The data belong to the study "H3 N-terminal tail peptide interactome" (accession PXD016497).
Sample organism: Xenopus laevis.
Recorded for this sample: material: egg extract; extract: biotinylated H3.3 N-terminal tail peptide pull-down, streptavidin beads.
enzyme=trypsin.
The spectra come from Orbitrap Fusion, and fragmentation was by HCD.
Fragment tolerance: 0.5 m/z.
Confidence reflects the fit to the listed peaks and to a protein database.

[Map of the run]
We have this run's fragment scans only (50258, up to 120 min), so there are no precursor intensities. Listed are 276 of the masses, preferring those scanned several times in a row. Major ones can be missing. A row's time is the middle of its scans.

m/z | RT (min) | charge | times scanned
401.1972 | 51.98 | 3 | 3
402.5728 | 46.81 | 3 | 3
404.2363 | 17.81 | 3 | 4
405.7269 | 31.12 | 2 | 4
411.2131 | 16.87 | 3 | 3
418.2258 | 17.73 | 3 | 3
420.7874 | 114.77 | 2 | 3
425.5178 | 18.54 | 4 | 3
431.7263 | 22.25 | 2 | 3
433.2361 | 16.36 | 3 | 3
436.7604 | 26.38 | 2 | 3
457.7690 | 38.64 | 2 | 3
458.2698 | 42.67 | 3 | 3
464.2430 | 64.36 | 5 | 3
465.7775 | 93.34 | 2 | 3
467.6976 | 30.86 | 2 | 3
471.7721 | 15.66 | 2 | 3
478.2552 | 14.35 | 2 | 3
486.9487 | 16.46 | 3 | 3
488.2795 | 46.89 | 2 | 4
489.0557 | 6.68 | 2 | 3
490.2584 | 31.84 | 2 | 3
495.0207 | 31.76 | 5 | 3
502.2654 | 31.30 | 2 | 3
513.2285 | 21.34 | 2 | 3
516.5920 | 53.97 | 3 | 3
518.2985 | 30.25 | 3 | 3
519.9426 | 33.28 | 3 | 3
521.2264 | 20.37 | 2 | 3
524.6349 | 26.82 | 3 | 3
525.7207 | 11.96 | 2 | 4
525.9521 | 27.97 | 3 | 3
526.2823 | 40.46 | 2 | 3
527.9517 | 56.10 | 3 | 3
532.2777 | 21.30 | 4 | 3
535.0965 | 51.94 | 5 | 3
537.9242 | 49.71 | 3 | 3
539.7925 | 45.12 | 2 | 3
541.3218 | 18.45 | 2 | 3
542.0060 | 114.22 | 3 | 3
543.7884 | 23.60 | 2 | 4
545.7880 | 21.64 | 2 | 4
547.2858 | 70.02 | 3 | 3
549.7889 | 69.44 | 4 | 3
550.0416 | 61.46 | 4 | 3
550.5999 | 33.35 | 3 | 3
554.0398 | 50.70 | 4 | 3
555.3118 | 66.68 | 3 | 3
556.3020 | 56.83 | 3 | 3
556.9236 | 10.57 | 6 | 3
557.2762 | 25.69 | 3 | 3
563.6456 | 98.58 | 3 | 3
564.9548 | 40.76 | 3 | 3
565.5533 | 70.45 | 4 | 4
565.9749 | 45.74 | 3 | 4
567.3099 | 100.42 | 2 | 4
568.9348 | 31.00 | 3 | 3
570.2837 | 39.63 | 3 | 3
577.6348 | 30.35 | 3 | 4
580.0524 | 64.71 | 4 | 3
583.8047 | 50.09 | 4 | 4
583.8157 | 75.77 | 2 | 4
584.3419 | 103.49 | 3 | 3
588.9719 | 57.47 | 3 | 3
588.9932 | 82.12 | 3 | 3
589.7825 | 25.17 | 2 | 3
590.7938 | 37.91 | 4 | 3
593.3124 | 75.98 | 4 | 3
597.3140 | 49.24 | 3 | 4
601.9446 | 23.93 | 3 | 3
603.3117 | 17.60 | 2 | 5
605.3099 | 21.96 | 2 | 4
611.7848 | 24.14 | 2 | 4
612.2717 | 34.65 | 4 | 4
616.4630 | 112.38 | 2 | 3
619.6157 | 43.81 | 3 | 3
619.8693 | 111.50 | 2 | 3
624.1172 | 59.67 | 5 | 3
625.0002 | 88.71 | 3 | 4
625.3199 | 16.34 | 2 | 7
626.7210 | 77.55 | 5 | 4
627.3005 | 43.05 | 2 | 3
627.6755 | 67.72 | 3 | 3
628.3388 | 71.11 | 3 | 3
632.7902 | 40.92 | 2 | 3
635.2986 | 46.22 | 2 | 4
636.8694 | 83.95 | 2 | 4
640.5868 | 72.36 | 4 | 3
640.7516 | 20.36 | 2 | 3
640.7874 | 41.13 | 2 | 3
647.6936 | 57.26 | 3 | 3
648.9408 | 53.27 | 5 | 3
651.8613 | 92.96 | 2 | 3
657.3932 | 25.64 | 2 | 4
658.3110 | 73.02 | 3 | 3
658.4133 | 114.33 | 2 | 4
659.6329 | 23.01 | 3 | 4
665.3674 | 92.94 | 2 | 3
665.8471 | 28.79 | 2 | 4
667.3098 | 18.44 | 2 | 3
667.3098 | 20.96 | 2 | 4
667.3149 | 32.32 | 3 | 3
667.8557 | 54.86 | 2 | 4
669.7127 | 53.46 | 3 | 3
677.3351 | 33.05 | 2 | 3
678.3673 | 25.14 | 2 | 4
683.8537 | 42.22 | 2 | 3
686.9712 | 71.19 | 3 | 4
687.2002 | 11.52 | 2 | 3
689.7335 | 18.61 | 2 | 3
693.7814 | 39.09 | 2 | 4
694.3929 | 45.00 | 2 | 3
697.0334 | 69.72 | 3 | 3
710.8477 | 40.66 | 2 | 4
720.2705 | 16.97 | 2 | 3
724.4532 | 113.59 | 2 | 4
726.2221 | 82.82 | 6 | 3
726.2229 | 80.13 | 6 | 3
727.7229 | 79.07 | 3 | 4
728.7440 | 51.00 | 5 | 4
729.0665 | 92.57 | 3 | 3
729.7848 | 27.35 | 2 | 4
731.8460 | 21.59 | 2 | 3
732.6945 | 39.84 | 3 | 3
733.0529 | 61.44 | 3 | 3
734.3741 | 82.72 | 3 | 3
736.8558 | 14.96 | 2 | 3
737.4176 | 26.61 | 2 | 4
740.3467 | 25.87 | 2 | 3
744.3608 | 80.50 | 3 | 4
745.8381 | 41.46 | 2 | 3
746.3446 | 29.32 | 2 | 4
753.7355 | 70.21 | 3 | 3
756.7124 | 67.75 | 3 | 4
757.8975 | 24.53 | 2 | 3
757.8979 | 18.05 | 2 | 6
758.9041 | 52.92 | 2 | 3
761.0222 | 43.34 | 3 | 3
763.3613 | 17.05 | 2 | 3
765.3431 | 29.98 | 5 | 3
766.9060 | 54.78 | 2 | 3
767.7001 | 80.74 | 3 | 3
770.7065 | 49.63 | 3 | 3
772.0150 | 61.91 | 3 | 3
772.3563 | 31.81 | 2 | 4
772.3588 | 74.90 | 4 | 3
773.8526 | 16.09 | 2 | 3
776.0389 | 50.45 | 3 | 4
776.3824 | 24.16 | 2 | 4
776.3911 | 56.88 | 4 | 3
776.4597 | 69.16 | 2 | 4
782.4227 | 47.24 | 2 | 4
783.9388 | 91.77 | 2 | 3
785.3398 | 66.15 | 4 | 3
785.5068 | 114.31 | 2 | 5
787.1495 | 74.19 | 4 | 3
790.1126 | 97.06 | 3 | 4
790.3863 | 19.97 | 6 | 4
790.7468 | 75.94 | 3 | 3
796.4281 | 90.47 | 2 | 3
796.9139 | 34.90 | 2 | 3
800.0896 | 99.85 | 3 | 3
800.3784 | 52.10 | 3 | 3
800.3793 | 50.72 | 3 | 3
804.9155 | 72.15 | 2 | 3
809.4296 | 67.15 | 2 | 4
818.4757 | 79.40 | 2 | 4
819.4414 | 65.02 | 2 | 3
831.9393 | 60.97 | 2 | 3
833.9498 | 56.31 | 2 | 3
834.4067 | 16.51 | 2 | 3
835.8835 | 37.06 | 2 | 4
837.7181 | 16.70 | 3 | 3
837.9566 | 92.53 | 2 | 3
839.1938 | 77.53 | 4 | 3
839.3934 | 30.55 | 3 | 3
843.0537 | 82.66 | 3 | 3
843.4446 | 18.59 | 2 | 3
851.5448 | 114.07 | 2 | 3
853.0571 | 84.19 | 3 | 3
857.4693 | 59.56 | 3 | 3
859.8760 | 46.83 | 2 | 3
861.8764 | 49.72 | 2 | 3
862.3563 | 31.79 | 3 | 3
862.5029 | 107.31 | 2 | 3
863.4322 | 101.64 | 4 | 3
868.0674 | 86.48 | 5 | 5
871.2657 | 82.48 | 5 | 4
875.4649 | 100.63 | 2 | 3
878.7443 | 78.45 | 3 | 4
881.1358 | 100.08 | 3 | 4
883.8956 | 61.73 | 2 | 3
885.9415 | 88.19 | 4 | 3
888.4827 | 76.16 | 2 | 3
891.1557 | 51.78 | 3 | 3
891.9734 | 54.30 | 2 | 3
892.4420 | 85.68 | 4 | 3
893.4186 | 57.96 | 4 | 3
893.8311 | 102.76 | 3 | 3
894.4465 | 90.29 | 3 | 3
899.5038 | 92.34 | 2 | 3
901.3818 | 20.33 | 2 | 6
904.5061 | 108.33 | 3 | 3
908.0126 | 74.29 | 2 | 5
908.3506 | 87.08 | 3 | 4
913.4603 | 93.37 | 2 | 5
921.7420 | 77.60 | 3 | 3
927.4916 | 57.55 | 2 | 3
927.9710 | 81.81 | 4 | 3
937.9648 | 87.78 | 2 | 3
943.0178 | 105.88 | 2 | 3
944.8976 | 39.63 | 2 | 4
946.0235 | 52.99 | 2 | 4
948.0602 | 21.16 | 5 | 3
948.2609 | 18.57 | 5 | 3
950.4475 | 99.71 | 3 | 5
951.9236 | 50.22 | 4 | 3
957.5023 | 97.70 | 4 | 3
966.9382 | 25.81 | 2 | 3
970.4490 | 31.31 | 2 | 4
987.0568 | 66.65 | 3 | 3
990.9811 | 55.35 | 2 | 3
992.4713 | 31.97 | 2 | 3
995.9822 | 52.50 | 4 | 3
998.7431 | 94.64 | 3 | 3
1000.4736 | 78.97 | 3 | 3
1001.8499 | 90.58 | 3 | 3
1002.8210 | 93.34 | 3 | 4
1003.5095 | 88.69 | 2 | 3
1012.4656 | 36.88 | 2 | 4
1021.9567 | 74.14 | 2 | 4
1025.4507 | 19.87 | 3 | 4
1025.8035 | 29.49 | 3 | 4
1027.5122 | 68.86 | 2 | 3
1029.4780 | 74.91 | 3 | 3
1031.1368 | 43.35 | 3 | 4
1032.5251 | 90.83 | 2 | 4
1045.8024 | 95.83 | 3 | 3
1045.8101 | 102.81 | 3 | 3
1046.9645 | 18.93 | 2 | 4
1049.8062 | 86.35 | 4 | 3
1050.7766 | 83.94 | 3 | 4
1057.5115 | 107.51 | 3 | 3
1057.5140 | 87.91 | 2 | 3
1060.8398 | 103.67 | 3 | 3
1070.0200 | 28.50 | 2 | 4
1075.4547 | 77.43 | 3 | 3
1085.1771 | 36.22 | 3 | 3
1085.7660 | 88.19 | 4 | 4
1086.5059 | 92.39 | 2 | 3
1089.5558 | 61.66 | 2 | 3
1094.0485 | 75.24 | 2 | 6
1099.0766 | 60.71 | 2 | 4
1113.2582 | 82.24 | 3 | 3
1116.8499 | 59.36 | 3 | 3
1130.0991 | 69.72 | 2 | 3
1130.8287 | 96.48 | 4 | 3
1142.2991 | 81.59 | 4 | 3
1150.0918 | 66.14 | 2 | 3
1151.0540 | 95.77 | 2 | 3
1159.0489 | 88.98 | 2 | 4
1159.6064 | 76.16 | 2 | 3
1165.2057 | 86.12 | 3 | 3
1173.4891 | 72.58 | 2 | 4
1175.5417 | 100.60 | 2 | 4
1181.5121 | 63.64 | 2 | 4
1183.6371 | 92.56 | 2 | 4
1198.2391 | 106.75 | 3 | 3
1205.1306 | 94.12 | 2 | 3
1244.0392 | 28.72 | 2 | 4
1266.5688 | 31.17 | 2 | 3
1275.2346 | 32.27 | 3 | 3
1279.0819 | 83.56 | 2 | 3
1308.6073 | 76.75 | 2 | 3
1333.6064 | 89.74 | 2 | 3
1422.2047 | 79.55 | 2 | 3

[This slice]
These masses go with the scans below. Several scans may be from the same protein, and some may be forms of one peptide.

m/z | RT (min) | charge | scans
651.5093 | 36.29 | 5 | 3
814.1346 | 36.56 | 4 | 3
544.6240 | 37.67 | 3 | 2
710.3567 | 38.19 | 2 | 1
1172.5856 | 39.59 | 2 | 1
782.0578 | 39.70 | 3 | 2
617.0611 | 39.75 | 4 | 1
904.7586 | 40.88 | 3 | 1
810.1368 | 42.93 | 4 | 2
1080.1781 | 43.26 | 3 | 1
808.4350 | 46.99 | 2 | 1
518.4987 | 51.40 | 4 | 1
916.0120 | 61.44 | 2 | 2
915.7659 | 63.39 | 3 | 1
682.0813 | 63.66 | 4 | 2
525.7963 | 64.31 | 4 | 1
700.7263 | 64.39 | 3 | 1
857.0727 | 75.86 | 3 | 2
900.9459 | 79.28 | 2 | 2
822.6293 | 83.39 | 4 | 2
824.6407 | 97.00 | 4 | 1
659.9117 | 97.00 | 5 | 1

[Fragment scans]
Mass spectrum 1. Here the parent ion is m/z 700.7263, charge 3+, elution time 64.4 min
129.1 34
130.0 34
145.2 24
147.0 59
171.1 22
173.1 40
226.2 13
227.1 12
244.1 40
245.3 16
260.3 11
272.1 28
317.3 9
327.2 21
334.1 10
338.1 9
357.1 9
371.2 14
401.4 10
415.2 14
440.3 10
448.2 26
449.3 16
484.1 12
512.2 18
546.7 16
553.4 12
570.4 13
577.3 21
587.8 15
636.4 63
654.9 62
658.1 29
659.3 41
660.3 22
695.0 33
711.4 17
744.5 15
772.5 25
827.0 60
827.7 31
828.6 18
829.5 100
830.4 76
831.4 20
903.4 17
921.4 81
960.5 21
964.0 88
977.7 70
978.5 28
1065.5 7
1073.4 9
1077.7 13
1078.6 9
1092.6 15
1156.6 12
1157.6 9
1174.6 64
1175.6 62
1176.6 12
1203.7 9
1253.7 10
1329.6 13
Putative peptide: ERIIFIGPPSSAIRDMGIK (secure)
Peak annotations:
y(1)-H2O	129.1
y(1)-NH3	130.0
y(1)	147.0
y(2)	260.3
y(3)	317.3
a(3)	371.2
b(7)^2	415.2
y(4)	448.2
b(4) or b(9)^2	512.2
y(11)^2	587.8
y(12)^2	636.4
b(5)	659.3
b(5)+i	660.3
precursor-H2O^3	695.0
b(6)	772.5
b(15)^2	827.0
b(7)	829.5
y(8)	903.4
b(17)^2	921.4
b(18)^2	977.7
b(10)-H2O	1092.6
y(11)-H2O	1156.6
y(11)-H2O+i	1157.6
y(11)	1174.6

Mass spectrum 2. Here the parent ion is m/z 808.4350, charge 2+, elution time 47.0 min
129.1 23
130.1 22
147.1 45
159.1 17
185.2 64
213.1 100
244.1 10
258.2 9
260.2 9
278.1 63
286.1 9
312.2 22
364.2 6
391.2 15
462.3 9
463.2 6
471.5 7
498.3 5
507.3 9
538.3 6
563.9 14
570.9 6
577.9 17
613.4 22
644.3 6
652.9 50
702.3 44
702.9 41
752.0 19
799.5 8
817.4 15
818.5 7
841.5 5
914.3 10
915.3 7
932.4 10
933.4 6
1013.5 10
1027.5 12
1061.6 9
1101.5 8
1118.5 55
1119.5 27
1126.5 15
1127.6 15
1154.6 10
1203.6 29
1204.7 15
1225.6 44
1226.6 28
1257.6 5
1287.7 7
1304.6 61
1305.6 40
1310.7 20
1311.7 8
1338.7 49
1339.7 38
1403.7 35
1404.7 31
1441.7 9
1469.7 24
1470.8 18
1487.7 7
Putative peptide: LVVWGEDRQAALMK (secure)
Peak annotations:
y(1)-H2O	129.1
y(1)	147.1
imm(W)	159.1
a(2)	185.2
b(2)	213.1
y(2)-H2O	260.2
y(2)	278.1
b(3)	312.2
y(3)	391.2
y(4)	462.3
b(4)	498.3
b(5)-NH3	538.3
b(10)^2	577.9
b(11)^2	613.4
y(6)-NH3	644.3
y(11)^2	652.9
y(12)^2	702.3
y(13)^2	752.0
y(7)	817.4
y(7)+i	818.5
y(8)	932.4
y(8)+i	933.4
y(9)	1061.6
y(10)-NH3	1101.5
y(10)	1118.5
y(10)+i	1119.5
a(10)	1126.5
b(10)	1154.6
b(11)	1225.6
b(11)+i	1226.6
y(11)-NH3	1287.7
y(11)	1304.6
y(11)+i	1305.6
a(12)	1310.7
b(12)	1338.7
b(12)+i	1339.7
y(12)	1403.7
y(12)+i	1404.7
a(13)	1441.7
b(13)	1469.7
b(13)+i	1470.8

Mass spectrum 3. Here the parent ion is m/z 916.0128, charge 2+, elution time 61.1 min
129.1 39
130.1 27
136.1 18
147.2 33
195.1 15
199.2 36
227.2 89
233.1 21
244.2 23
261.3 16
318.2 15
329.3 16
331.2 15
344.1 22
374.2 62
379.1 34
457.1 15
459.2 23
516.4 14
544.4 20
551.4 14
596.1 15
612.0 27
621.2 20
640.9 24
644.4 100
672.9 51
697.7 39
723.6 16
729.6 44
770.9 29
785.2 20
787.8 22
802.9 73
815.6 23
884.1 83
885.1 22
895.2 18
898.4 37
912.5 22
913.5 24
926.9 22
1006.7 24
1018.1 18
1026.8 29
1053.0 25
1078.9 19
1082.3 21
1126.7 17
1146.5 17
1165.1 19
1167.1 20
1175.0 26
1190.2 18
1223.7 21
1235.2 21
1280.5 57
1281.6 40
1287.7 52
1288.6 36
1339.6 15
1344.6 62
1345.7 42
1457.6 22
Putative peptide: IIFIGPPSSAIRDM[Oxidation]GIK (secure)
Peak annotations:
y(1)-H2O	129.1
y(1)	147.2
a(2)	199.2
b(2)	227.2
b(3)	374.2
a(5)	516.4
b(5)	544.4
y(12)^2	644.4
y(13)^2	672.9
y(14)^2	729.6
y(15)^2	802.9
b(9)	912.5
y(12)	1287.7
y(12)+i	1288.6
y(13)	1344.6
y(13)+i	1345.7

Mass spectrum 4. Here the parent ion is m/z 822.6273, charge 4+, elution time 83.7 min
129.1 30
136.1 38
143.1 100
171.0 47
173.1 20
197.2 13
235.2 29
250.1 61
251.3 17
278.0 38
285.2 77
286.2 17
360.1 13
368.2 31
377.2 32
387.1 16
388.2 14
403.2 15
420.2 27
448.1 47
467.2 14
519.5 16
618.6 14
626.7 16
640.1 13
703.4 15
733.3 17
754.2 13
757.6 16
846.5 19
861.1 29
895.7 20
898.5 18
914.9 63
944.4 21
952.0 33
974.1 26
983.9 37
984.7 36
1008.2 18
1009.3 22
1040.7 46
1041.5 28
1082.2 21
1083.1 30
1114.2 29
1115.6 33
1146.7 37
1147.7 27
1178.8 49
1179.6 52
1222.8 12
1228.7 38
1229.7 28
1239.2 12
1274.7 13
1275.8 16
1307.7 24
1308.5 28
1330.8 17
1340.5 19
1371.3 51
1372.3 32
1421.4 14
Putative peptide: AVNYVGAGTVEFIMDSKHNFYFMEM[Oxidation]NTR (uncertain); AVNYVGAGTVEFIMDSKHNFYFM[Oxidation]EMNTR (outside chance)
Peak annotations (top candidate):
imm(Y)	136.1
a(2)	143.1
b(2)	171.0
b(3)	285.2
a(4)	420.2
b(4)	448.1
y(13)^2	861.1
y(7)	944.4
y(15)^2	983.9
y(16)^2	1040.7
b(20)-H2O^2	1082.2
y(17)^2	1114.2
y(18)^2	1178.8
y(23)^2	1371.3

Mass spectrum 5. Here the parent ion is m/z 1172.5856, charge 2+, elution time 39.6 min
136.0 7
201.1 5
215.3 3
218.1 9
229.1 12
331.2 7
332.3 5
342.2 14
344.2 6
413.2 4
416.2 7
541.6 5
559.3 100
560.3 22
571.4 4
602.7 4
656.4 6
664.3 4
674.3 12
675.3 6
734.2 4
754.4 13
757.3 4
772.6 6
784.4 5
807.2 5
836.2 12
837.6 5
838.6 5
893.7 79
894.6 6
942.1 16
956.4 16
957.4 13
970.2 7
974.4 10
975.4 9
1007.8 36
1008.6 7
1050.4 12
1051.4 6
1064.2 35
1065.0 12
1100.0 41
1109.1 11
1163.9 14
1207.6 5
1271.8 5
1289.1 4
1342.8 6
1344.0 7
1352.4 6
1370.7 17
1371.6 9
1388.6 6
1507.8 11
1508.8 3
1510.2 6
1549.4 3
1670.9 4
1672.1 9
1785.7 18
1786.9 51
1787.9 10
Putative peptide: IETGVRQGDEVSVHYDPMIAK (secure)
Peak annotations:
imm(Y)	136.0
y(2)-NH3	201.1
y(2)	218.1
y(3)	331.2
b(3)	344.2
y(5)	559.3
y(5)+i	560.3
y(6)	674.3
y(6)+i	675.3
b(14)^2	754.4
b(7)	784.4
b(16)^2	893.7
b(17)^2	942.1
b(9)	956.4
y(8)	974.4
b(18)^2	1007.8
b(19)^2	1064.2
b(20)^2	1100.0
b(12)	1271.8
b(13)	1370.7
y(12)	1388.6
b(14)	1507.8
b(14)+i	1508.8
b(15)	1670.9
b(16)	1785.7

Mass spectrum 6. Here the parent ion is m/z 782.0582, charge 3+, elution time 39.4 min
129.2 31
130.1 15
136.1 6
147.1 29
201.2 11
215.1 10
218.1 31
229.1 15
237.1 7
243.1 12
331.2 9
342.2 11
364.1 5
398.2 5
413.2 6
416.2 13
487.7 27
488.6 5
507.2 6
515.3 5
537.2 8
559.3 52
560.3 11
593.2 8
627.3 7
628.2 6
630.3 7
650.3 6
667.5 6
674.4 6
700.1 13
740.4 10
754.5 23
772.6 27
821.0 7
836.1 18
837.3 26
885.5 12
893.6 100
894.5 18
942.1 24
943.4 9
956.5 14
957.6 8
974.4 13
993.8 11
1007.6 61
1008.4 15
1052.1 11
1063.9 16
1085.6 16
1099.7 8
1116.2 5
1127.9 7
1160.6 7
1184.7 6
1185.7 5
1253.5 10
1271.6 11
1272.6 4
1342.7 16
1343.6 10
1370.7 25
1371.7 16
Same neutral mass as scan 5, at another charge and at about the same time. Shared peaks include that scan's b(18)^2, b(19)^2, b(20)^2, y(2), y(3), y(5), y(6) and y(8).
Putative peptide: IETGVRQGDEVSVHYDPMIAK (secure)
Peak annotations:
y(1)-H2O	129.2
imm(Y)	136.1
y(1)	147.1
y(2)-NH3 or b(4)^2	201.2
a(2)	215.1
y(2)	218.1
b(2)	243.1
y(3)	331.2
y(8)^2	487.7
y(9)^2	537.2
y(5)	559.3
y(5)+i	560.3
b(11)^2	593.2
b(12)-H2O^2	627.3
y(11)^2	630.3
y(6)	674.4
b(14)^2	754.5
b(15)^2 or y(15)-H2O^2	836.1
y(7)	837.3
b(16)^2	893.6
b(17)^2	942.1
b(9)	956.5
b(9)+i	957.6
y(8)	974.4
b(18)^2	1007.6
b(19)^2	1063.9
b(10)	1085.6
b(20)^2	1099.7
y(20)^2	1116.2
y(10)	1160.6
b(11)	1184.7
b(11)+i	1185.7
b(12)	1271.6
b(12)+i	1272.6
b(13)	1370.7
b(13)+i	1371.7

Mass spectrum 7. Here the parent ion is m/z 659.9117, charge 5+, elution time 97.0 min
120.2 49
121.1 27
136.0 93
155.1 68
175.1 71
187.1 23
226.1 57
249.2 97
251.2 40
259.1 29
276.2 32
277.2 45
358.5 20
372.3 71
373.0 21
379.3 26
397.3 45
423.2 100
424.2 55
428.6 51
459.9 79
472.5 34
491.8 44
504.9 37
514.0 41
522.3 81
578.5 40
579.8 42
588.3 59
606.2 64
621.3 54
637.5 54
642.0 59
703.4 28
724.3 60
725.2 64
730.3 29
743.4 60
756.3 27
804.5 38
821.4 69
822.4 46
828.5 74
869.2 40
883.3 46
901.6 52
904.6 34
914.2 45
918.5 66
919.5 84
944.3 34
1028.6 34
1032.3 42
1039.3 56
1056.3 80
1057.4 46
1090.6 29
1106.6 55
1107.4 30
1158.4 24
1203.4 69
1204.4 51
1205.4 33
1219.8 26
Putative peptide: IYAEDPDNNFMPGAGPLLHLSTPPSDVFTR plus an aluminium ion in place of three protons (+23.958 Da), site not determined (probable)
Peak annotations:
imm(F)	120.2
imm(Y)	136.0
y(1)	175.1
a(2)	249.2
b(2)-H2O or y(2)-NH3	259.1
y(2)	276.2
b(2)	277.2
y(3)	423.2
y(4)	522.3
y(16)^3	579.8
y(6)	724.3
y(7)	821.4
y(7)+i	822.4
y(16)^2	869.2
y(17)^2	904.6
y(8)	918.5
b(19)^2 or b(9)-NH3	1039.3
b(9)	1056.3
b(9)+i	1057.4
y(10)	1106.6
b(10)	1203.4
b(10)+i	1204.4
y(11)	1219.8

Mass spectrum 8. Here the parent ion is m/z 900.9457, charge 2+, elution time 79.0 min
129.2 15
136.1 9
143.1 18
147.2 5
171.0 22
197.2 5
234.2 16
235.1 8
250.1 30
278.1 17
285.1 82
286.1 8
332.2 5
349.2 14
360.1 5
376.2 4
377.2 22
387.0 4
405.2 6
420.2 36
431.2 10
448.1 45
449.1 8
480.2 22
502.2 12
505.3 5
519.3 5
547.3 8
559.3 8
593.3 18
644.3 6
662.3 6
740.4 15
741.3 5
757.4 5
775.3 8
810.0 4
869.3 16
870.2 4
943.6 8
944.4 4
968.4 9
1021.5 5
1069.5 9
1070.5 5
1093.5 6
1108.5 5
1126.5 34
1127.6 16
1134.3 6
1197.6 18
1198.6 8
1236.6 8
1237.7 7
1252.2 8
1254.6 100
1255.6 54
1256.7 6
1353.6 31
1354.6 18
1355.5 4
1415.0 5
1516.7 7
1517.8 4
Putative peptide: AVNYVGAGTVEFIMDSK (secure)
Peak annotations:
y(1)-H2O	129.2
imm(Y)	136.1
a(2)	143.1
y(1)	147.2
b(2)	171.0
y(2)	234.2
b(3)	285.1
y(3)-NH3	332.2
y(3)	349.2
a(4)	420.2
b(4)-NH3	431.2
b(4)	448.1
b(4)+i	449.1
y(4)	480.2
a(5)	519.3
b(5)	547.3
y(5)	593.3
y(6)	740.4
y(6)+i	741.3
y(7)	869.3
y(7)+i	870.2
y(8)	968.4
y(9)	1069.5
y(9)+i	1070.5
y(10)-H2O	1108.5
y(10)	1126.5
y(10)+i	1127.6
y(11)	1197.6
y(11)+i	1198.6
y(12)-H2O	1236.6
y(12)-H2O+i	1237.7
y(12)	1254.6
y(12)+i	1255.6
y(13)	1353.6
y(13)+i	1354.6
y(14)	1516.7
y(14)+i	1517.8

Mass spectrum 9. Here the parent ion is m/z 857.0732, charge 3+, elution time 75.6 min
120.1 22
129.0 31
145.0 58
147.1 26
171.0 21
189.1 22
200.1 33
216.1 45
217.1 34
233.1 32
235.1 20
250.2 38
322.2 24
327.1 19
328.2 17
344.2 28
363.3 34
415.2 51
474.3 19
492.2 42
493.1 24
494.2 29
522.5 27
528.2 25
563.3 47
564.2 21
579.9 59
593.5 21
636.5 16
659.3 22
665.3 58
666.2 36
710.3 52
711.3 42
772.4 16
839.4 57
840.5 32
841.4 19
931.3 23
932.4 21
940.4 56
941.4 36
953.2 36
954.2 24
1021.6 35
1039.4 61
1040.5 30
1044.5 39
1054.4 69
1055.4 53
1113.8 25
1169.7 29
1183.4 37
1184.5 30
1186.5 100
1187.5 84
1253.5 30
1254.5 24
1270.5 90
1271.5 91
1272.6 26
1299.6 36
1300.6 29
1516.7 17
Putative peptide: SGAQAIHPGYGFLSENTEFAELCK (secure)
Peak annotations:
imm(F)	120.1
y(1)-H2O	129.0
b(2)	145.0
y(1)	147.1
b(3)	216.1
y(2)	250.2
b(4)-NH3	327.1
b(4)	344.2
y(3)	363.3
b(5)	415.2
y(4)-H2O	474.3
y(4)	492.2
b(6)	528.2
y(5)	563.3
y(5)+i	564.2
b(12)^2	593.5
b(7)	665.3
y(6)	710.3
y(7)	839.4
y(7)+i	840.5
y(8)	940.4
y(8)+i	941.4
y(17)^2	953.2
y(18)^2	1021.6
b(11) or b(20)^2	1039.4
y(9)	1054.4
y(9)+i	1055.4
y(20)^2	1113.8
y(10)	1183.4
y(10)+i	1184.5
b(12)	1186.5
b(12)+i	1187.5
y(11)	1270.5
y(11)+i	1271.5
b(13)	1299.6
b(13)+i	1300.6

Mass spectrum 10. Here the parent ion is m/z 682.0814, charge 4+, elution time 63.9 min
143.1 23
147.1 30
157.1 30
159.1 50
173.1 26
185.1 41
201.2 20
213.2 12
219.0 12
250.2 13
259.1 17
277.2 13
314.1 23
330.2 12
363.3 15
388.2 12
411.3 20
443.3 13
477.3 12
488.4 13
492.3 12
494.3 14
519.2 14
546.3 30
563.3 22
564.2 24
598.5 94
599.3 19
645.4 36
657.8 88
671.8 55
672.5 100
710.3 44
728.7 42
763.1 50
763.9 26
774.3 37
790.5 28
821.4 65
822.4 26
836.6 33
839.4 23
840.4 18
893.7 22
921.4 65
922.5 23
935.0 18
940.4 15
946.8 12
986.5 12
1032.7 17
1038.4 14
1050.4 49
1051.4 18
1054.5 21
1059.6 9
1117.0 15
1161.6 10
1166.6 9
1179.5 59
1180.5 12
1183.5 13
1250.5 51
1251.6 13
Relative to scan 9, the neutral mass is about 156.10 Da heavier. Shared peaks include that scan's y(3), y(4), y(5), y(6), y(7), y(8), y(9) and y(10). Shifted by that mass, divided by the ion's charge: scan 9's b(7) to 821.4 (b(8) here), b(12)^2 to 671.8 (b(13)^2 here).
Putative peptide: RSGAQAIHPGYGFLSENTEFAELCK (secure)
Peak annotations:
y(1)	147.1
y(2)	250.2
y(3)	363.3
b(8)^2	411.3
b(10)^2	488.4
y(4)	492.3
y(5)	563.3
b(12)^2	598.5
b(13)^2	671.8
y(6)	710.3
b(14)^2	728.7
b(15)-H2O^2	763.1
b(8)	821.4
b(8)+i	822.4
b(16)^2	836.6
y(7)	839.4
b(17)^2	893.7
b(18)-H2O^2	935.0
y(8)	940.4
y(9)	1054.5
y(10)	1183.5

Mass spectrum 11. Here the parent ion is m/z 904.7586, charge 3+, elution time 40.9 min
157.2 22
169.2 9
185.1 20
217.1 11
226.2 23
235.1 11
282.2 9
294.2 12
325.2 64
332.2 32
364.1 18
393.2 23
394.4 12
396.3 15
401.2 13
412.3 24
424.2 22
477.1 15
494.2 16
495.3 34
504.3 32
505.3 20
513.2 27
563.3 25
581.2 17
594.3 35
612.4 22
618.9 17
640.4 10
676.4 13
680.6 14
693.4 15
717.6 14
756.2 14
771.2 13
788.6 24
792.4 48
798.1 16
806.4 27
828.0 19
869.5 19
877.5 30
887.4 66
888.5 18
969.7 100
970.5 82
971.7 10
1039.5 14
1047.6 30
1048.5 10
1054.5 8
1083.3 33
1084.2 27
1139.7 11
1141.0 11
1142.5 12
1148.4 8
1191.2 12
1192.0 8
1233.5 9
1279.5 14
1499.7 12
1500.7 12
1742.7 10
Putative peptide: AIM[Oxidation]SEAGVPVIEGYHGDDQSDQHLK (secure)
Peak annotations:
a(2)	157.2
b(2)	185.1
b(3)	332.2
b(4)-H2O	401.2
y(5)	640.4
b(7)	676.4
b(14)^2	717.6
y(17)^2	969.7
y(19)^2	1047.6
y(20)^2	1083.3
y(10)	1142.5
y(22)^2	1191.2
y(11)	1279.5
y(13)	1499.7
y(13)+i	1500.7
b(17)	1742.7

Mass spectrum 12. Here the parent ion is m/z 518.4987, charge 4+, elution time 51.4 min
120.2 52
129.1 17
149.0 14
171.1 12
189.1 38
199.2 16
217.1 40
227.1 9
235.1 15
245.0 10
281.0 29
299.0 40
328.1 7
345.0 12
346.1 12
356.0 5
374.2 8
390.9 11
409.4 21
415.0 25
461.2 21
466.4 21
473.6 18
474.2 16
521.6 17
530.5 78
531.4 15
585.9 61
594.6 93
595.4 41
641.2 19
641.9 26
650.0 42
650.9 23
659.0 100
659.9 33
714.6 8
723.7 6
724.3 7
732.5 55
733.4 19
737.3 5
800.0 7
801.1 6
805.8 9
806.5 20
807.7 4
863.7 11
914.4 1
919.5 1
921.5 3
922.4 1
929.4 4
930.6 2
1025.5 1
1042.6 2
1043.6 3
Putative peptide: SEEDFFEQLESARREAK (secure)
Peak annotations:
imm(F)	120.2
y(1)-H2O	129.1
a(2)	189.1
b(2)-H2O	199.2
b(2)	217.1
b(3)-H2O	328.1
b(3)	346.1
y(7)^2	409.4
b(4)	461.2
y(8)^2	473.6
y(9)^2	530.5
y(10)^2	594.6
y(11)^2	659.0
y(12)^2	732.5
b(6)-H2O	737.3
y(13)^2	805.8
y(14)^2	863.7
y(8)-NH3	929.4
y(8)-NH3+i	930.6
y(9)-NH3	1042.6

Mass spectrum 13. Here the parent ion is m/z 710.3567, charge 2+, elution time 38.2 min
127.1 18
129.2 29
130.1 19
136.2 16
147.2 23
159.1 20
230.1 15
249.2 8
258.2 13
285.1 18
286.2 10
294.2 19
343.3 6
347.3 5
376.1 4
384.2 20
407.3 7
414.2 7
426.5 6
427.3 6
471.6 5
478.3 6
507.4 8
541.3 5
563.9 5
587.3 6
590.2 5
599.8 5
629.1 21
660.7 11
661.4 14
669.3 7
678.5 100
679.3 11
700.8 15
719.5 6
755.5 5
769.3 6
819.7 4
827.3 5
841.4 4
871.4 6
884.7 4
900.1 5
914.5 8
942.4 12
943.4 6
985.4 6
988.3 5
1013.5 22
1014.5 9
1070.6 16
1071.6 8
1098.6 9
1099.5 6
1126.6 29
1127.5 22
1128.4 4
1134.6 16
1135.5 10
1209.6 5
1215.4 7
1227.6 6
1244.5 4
Putative peptide: VWGEDRQAALM[Oxidation]K (secure)
Peak annotations:
y(1)-H2O	129.2
y(1)	147.2
imm(W)	159.1
a(2)	258.2
b(2)	286.2
y(2)	294.2
b(3)	343.3
y(3)	407.3
y(4)	478.3
b(9)^2	507.4
b(5)	587.3
b(7)	871.4
a(8)	914.5
b(8)	942.4
b(8)+i	943.4
b(9)	1013.5
b(9)+i	1014.5
a(10)	1098.6
b(10)	1126.6
b(10)+i	1127.5
y(10)	1134.6
y(10)+i	1135.5

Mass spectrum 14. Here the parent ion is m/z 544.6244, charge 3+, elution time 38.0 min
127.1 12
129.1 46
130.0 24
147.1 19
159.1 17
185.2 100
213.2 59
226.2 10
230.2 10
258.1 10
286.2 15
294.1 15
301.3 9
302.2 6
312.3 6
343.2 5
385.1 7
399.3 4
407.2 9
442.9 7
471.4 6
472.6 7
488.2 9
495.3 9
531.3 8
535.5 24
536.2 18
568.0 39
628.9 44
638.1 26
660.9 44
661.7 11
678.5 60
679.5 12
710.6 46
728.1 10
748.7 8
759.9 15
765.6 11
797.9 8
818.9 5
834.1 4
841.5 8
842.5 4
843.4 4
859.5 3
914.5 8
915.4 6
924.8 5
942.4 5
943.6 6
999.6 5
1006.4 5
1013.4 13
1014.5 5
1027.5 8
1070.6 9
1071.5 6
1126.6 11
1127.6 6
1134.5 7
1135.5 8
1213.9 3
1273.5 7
Against scan 2, the neutral mass is about 16.00 Da heavier. The peaks in common include that scan's b(2), b(3) and y(1). Shifted by that mass, divided by the ion's charge: that scan's y(2) to 294.1, y(3) to 407.2, y(10) to 1134.5, y(11)^2 to 660.9, y(12)^2 to 710.6.
Putative peptide: LVVWGEDRQAALM[Oxidation]K (secure)
Peak annotations:
y(1)-H2O	129.1
y(1)	147.1
imm(W)	159.1
a(2)	185.2
b(2)	213.2
y(2)	294.1
b(3)	312.3
y(3)	407.2
y(5)-H2O	531.3
y(10)^2	568.0
y(11)^2	660.9
y(12)^2	710.6
y(13)^2	759.9
y(10)	1134.5

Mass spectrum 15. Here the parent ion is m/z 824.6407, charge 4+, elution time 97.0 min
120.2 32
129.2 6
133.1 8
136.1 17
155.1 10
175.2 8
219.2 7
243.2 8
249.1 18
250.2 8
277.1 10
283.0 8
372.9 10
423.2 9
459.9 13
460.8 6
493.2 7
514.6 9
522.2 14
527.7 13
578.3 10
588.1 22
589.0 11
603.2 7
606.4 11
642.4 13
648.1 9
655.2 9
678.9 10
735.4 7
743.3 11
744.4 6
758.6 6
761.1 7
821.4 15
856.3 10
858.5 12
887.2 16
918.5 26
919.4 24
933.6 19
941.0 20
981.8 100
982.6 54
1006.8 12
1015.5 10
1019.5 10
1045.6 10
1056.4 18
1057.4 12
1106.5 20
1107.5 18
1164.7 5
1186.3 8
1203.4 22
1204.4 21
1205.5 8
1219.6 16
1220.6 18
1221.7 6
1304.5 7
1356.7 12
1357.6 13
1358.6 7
Same neutral mass as scan 7, in a different charge state and at about the same time. A modification may sit on another residue here, which would move the fragments between the two sites. Shared peaks include that scan's b(10), y(1), y(3), y(4), y(7), y(8), y(10) and y(11).
Putative peptide: IYAEDPDNNFMPGAGPLLHLSTPPSDVFTR, carrying an aluminium ion in place of three protons (+23.958 Da) at an undetermined site (probable)
Peak annotations:
imm(F)	120.2
imm(Y)	136.1
y(1)	175.2
a(2)	249.1
b(2)	277.1
y(3)	423.2
y(8)^2	459.9
y(4)	522.2
y(12)^2	678.9
y(13)^2	735.4
y(7)	821.4
y(8)	918.5
y(19)^2	981.8
y(9)	1019.5
b(9)	1056.4
b(9)+i	1057.4
y(10)	1106.5
b(10)	1203.4
y(11)	1219.6
y(24)^2	1304.5
y(12)	1356.7

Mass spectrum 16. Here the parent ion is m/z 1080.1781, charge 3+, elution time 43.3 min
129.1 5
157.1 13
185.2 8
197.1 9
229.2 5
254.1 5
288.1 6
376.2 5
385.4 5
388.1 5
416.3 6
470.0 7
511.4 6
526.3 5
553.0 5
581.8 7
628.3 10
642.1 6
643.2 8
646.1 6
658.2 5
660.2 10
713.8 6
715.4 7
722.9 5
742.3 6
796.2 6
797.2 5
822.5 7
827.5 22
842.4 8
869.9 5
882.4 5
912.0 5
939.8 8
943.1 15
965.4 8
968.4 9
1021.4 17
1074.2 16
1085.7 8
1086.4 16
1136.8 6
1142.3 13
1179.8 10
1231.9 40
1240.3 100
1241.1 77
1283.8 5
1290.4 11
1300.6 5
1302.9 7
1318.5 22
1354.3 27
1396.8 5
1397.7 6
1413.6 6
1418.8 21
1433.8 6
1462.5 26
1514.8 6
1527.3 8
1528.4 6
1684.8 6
Putative peptide: AIMSEAGVPVIEGYHGDDQSDQHLKEQ[Deamidated]AGR (uncertain); AIMSEAGVPVIEGYHGDDQSDQ[Deamidated]HLKEQAGR (outside chance); AIMSEAGVPVIEGYHGDDQ[Deamidated]SDQHLKEQAGR (outside chance)
Peak annotations (top candidate):
a(2) or y(1)-H2O	157.1
b(2)	185.2
a(3)	288.1
b(7)	660.2
y(22)^3	827.5
y(18)^2	1021.4
precursor-H2O^3	1074.2
y(19)^2	1085.7
y(20)^2 or b(22)-NH3^2	1142.3
b(12)-H2O	1179.8
y(22)-H2O^2	1231.9
y(22)^2	1240.3
y(23)^2	1290.4
y(24)^2	1318.5
y(25)^2	1354.3
y(12)	1397.7
y(26)^2	1418.8
y(27)^2	1462.5
y(15)	1684.8

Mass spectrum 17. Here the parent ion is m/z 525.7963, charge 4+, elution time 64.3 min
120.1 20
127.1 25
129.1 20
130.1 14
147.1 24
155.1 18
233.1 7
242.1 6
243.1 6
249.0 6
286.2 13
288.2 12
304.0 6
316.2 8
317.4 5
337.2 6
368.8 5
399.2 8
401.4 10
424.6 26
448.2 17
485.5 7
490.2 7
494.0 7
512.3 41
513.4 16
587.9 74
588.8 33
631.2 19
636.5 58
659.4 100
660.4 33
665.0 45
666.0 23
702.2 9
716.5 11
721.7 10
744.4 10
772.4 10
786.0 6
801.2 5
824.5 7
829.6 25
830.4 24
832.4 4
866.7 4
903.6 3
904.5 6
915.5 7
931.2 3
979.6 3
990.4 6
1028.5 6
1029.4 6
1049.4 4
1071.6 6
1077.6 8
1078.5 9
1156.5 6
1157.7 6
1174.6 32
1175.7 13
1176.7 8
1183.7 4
The same neutral mass as scan 1, in a different charge state and at about the same time. Recurring here: scan 1's b(6), b(7), y(1), y(4), y(8), y(11), y(11)^2 and y(12)^2.
Putative peptide: ERIIFIGPPSSAIRDMGIK (secure)
Peak annotations:
imm(F)	120.1
y(1)-H2O	129.1
y(1)	147.1
b(2)	286.2
b(3)	399.2
y(12)^3	424.6
y(4)	448.2
b(4) or b(9)^2	512.3
y(11)^2	587.9
y(12)^2	636.5
b(5)	659.4
b(5)+i	660.4
y(13)^2	665.0
y(14)^2	721.7
a(6)	744.4
b(6)	772.4
y(15)-H2O^2	786.0
b(7)	829.6
y(7)	832.4
y(8)	903.6
y(10)	1077.6
y(11)	1174.6
y(11)+i	1175.7

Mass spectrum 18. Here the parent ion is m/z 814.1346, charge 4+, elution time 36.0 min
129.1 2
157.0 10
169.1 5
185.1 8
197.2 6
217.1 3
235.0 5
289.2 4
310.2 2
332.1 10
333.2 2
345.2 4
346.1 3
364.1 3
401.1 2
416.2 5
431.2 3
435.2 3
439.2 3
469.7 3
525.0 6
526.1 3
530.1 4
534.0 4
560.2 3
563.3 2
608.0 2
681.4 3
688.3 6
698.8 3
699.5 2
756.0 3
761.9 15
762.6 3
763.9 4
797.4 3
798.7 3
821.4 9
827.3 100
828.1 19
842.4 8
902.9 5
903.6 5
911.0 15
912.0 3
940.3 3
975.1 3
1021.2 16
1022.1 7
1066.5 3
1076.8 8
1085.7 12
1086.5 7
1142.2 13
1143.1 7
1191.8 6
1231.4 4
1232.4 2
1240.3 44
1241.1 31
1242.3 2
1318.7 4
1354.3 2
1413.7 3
Relative to scan 11, this peptide measures about 541.26 Da heavier. The peaks in common include that scan's b(2) and b(3). Shifted by that mass, divided by the ion's charge: that scan's y(17)^2 to 1240.3 (y(22)^2 here).
Putative peptide: AIM[Oxidation]SEAGVPVIEGYHGDDQSDQHLKEQAGR (secure)
Peak annotations:
a(2) or y(1)-H2O	157.0
b(2)	185.1
b(3)	332.1
y(4)	431.2
y(8)^2	469.7
y(5)	560.2
y(6)	688.3
y(20)^3	761.9
y(22)-H2O^3 or y(22)-NH3^3	821.4
y(22)^3	827.3
y(15)^2	842.4
y(16)^2	911.0
y(18)^2	1021.2
y(19)-H2O^2 or y(19)-NH3^2	1076.8
y(19)^2 or b(21)-H2O^2	1085.7
y(20)^2	1142.2
y(22)^2	1240.3

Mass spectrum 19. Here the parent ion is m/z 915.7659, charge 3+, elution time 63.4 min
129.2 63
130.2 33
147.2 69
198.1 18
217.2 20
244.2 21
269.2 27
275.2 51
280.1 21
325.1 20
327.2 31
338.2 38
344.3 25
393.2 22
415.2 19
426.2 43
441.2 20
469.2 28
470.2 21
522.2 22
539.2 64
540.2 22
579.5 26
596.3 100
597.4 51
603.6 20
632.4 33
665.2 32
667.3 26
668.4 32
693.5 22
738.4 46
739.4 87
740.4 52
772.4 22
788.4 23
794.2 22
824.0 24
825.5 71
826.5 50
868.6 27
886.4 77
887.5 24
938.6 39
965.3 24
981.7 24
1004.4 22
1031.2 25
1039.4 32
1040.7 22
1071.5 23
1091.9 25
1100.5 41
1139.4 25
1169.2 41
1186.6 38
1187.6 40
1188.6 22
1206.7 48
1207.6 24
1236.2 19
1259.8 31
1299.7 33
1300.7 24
Compared with scan 9, the neutral mass is about 176.08 Da heavier. Shared peaks include scan 9's b(4), b(5), b(7), b(12), b(13) and y(1). Moved by the same mass: that scan's y(2) to 426.2 (y(3) here), y(3) to 539.2 (y(4) here), y(4) to 668.4 (y(5) here), y(5) to 739.4 (y(6) here), y(6) to 886.4 (y(7) here).
Putative peptide: SGAQAIHPGYGFLSENTEFAELC[Trioxidation]KK (probable)
Peak annotations:
y(1)	147.2
b(3)-H2O	198.1
y(2)	275.2
b(4)-NH3	327.2
b(4)	344.3
b(5)	415.2
y(3)	426.2
y(4)-NH3	522.2
y(4)	539.2
y(4)+i	540.2
b(7)	665.2
y(5)	668.4
y(6)	739.4
y(6)+i	740.4
y(7)	886.4
y(7)+i	887.5
b(19)^2	1004.4
b(20)^2 or b(11)	1039.4
b(12)	1186.6
b(23)^2	1236.2
b(13)	1299.7
b(13)+i	1300.7

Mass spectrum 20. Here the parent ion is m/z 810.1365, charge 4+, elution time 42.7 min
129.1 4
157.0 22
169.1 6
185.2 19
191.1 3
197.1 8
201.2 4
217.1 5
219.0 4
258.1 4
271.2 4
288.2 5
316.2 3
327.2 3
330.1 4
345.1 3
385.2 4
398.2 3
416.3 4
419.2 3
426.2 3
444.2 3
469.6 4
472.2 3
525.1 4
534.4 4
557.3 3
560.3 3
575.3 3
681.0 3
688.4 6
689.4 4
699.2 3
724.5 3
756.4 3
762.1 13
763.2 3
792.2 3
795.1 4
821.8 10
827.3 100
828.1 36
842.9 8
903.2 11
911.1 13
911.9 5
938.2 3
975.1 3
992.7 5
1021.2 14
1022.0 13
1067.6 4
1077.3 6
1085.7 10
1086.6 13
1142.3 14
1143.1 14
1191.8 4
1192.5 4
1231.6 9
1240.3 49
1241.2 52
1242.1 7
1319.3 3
Against scan 18, this peptide measures about 15.99 Da lighter. Recurring here: that scan's y(5), y(6), y(16)^2, y(18)^2, y(20)^2, y(20)^3, y(22)^2 and y(22)^3. Moved by the same mass: scan 18's b(3) to 316.2.
Putative peptide: AIMSEAGVPVIEGYHGDDQSDQHLKEQAGR (secure)
Peak annotations:
y(1)-H2O or a(2)	157.0
b(2)	185.2
a(3)	288.2
b(3)	316.2
b(4)-H2O	385.2
y(5)	560.3
y(6)	688.4
y(20)^3	762.1
y(22)^3	827.3
y(25)^3	903.2
y(16)^2	911.1
y(17)^2	992.7
y(18)^2	1021.2
y(19)^2	1085.7
b(21)^2	1086.6
y(20)^2	1142.3
y(21)^2	1191.8
y(22)-NH3^2 or y(22)-H2O^2	1231.6
y(22)^2	1240.3

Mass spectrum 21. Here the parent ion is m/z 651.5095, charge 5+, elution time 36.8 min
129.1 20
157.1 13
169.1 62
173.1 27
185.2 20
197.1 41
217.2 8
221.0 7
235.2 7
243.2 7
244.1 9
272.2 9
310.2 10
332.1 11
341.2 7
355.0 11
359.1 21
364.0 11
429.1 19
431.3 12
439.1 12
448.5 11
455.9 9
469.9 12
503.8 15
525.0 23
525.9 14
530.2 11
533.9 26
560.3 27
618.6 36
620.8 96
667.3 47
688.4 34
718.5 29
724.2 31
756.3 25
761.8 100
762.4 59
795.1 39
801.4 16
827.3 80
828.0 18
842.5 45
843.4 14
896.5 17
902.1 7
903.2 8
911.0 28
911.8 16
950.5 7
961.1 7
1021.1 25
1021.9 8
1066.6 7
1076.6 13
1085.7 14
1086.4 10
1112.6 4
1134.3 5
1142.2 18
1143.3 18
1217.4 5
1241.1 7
Same neutral mass as scan 18, at another charge. Shared peaks include that scan's y(6), y(8)^2, y(15)^2, y(16)^2, y(18)^2, y(20)^2, y(20)^3 and y(22)^3.
Putative peptide: AIM[Oxidation]SEAGVPVIEGYHGDDQSDQHLKEQAGR (secure)
Peak annotations:
a(2) or y(1)-H2O	157.1
b(2)	185.2
b(3)	332.1
y(4)	431.3
y(8)^2	469.9
b(5)-H2O	530.2
y(5)	560.3
y(6)	688.4
y(19)^3	724.2
y(20)^3	761.8
y(21)^3	795.1
y(7)	801.4
y(22)^3	827.3
y(15)^2	842.5
y(16)-H2O^2	902.1
y(25)^3	903.2
y(16)^2	911.0
y(18)^2	1021.1
y(19)-H2O^2	1076.6
y(19)^2 or b(21)-H2O^2	1085.7
y(20)^2	1142.2

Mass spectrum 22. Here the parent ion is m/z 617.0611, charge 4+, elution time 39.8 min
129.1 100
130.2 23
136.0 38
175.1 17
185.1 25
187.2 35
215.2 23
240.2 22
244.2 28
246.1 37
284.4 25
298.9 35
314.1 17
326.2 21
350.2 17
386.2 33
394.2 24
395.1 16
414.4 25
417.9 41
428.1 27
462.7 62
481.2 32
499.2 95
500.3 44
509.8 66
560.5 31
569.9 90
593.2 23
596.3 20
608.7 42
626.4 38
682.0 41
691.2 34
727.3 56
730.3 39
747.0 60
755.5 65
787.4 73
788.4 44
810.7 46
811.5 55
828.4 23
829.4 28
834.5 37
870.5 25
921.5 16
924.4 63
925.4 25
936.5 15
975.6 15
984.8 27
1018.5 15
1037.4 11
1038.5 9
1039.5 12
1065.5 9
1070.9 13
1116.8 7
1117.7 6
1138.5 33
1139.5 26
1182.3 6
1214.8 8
Putative peptide: AGEKIPMTQEEITLHGHAFEAR (secure)
Peak annotations:
b(2)	129.1
y(1)	175.1
y(2)	246.1
b(6)^2	298.9
b(4)	386.2
y(7)^2	394.2
y(11)^3	417.9
y(8)^2	462.7
b(5)-H2O	481.2
b(5)	499.2
b(15)^3	560.5
y(10)^2	569.9
y(5)	593.2
b(6)	596.3
y(11)^2	626.4
y(12)^2	691.2
b(7)	727.3
y(6)	730.3
y(13)^2	755.5
y(7)	787.4
y(7)+i	788.4
b(8)	828.4
y(8)	924.4
y(8)+i	925.4
y(9)	1037.4
y(9)+i	1038.5
y(10)	1138.5
y(10)+i	1139.5

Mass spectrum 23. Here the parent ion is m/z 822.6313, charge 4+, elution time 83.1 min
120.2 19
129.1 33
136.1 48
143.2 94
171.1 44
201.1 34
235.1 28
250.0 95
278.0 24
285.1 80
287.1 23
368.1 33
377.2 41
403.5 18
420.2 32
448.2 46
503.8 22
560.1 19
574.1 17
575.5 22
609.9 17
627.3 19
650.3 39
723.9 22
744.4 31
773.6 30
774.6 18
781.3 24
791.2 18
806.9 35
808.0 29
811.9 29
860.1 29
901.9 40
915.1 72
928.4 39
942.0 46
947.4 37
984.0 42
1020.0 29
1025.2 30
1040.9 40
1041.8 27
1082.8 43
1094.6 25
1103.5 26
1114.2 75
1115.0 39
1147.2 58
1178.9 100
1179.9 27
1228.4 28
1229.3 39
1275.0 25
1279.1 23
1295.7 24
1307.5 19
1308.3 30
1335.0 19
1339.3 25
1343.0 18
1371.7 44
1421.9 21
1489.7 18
Relative to scan 8, this peptide measures about 1486.62 Da heavier. Shared peaks include that scan's b(2), b(3) and b(4).
Putative peptide: AVNYVGAGTVEFIM[Oxidation]DSKHNFYFMEMNTR (secure)
Peak annotations:
imm(F)	120.2
imm(Y)	136.1
a(2)	143.2
b(2)	171.1
b(3)	285.1
b(4)	448.2
y(5)	650.3
y(6)	781.3
y(7)	928.4
y(24)^3	947.4
y(15)^2	984.0
b(19)^2	1025.2
y(16)^2	1040.9
y(17)^2	1114.2
y(18)^2	1178.9
y(19)^2	1228.4
y(21)^2	1307.5
y(22)^2	1343.0
y(11)	1489.7

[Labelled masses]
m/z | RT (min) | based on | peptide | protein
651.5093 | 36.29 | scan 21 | AIM[Oxidation]SEAGVPVIEGYHGDDQSDQHLKEQAGR | mccc1.S
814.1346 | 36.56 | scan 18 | AIM[Oxidation]SEAGVPVIEGYHGDDQSDQHLKEQAGR | mccc1.S
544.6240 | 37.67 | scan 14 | LVVWGEDRQAALM[Oxidation]K | mccc1.S
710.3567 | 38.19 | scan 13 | VWGEDRQAALM[Oxidation]K | mccc1.S
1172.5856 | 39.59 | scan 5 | IETGVRQGDEVSVHYDPMIAK | mccc1.S
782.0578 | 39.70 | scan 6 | IETGVRQGDEVSVHYDPMIAK | mccc1.S
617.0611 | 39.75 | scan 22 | AGEKIPMTQEEITLHGHAFEAR | mccc1.S
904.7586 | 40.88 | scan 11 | AIM[Oxidation]SEAGVPVIEGYHGDDQSDQHLK | mccc1.S
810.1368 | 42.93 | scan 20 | AIMSEAGVPVIEGYHGDDQSDQHLKEQAGR | mccc1.S
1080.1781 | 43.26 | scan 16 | AIMSEAGVPVIEGYHGDDQSDQHLKEQ[Deamidated]AGR (uncertain) | mccc1.S, if the peptide is right
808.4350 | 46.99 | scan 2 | LVVWGEDRQAALMK | mccc1.S
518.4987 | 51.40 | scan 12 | SEEDFFEQLESARREAK | mccc1.S
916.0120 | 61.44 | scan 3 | IIFIGPPSSAIRDM[Oxidation]GIK | mccc1.S
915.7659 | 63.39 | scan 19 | SGAQAIHPGYGFLSENTEFAELC[Trioxidation]KK | mccc1.S
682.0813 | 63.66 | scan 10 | RSGAQAIHPGYGFLSENTEFAELCK | mccc1.S
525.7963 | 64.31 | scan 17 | ERIIFIGPPSSAIRDMGIK | mccc1.S
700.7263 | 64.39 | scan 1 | ERIIFIGPPSSAIRDMGIK | mccc1.S
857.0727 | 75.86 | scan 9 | SGAQAIHPGYGFLSENTEFAELCK | mccc1.S
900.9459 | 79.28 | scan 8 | AVNYVGAGTVEFIMDSK | mccc1.S
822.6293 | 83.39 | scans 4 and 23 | AVNYVGAGTVEFIM[Oxidation]DSKHNFYFMEMNTR | mccc1.S
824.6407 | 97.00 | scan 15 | IYAEDPDNNFMPGAGPLLHLSTPPSDVFTR + an aluminium ion in place of three protons (+23.958 Da) (site open) | mccc1.S
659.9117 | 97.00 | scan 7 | IYAEDPDNNFMPGAGPLLHLSTPPSDVFTR with an aluminium ion in place of three protons (+23.958 Da); the site is not settled | mccc1.S

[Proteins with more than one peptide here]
- Scans 1, 2, 3, 4, 5, 6, 7, 8, 9, 10, 11, 12, 13, 14, 15, 17, 18, 19, 20, 21, 22 and 23: 15 peptides of Methylcrotonoyl-CoA carboxylase subunit alpha, mitochondrial (mccc1.S, Q6GMB7). These scans cover residues 113-157, 162-191, 214-230, 306-333 and 358-444 of its 716 residues. Scan 16 may belong here too.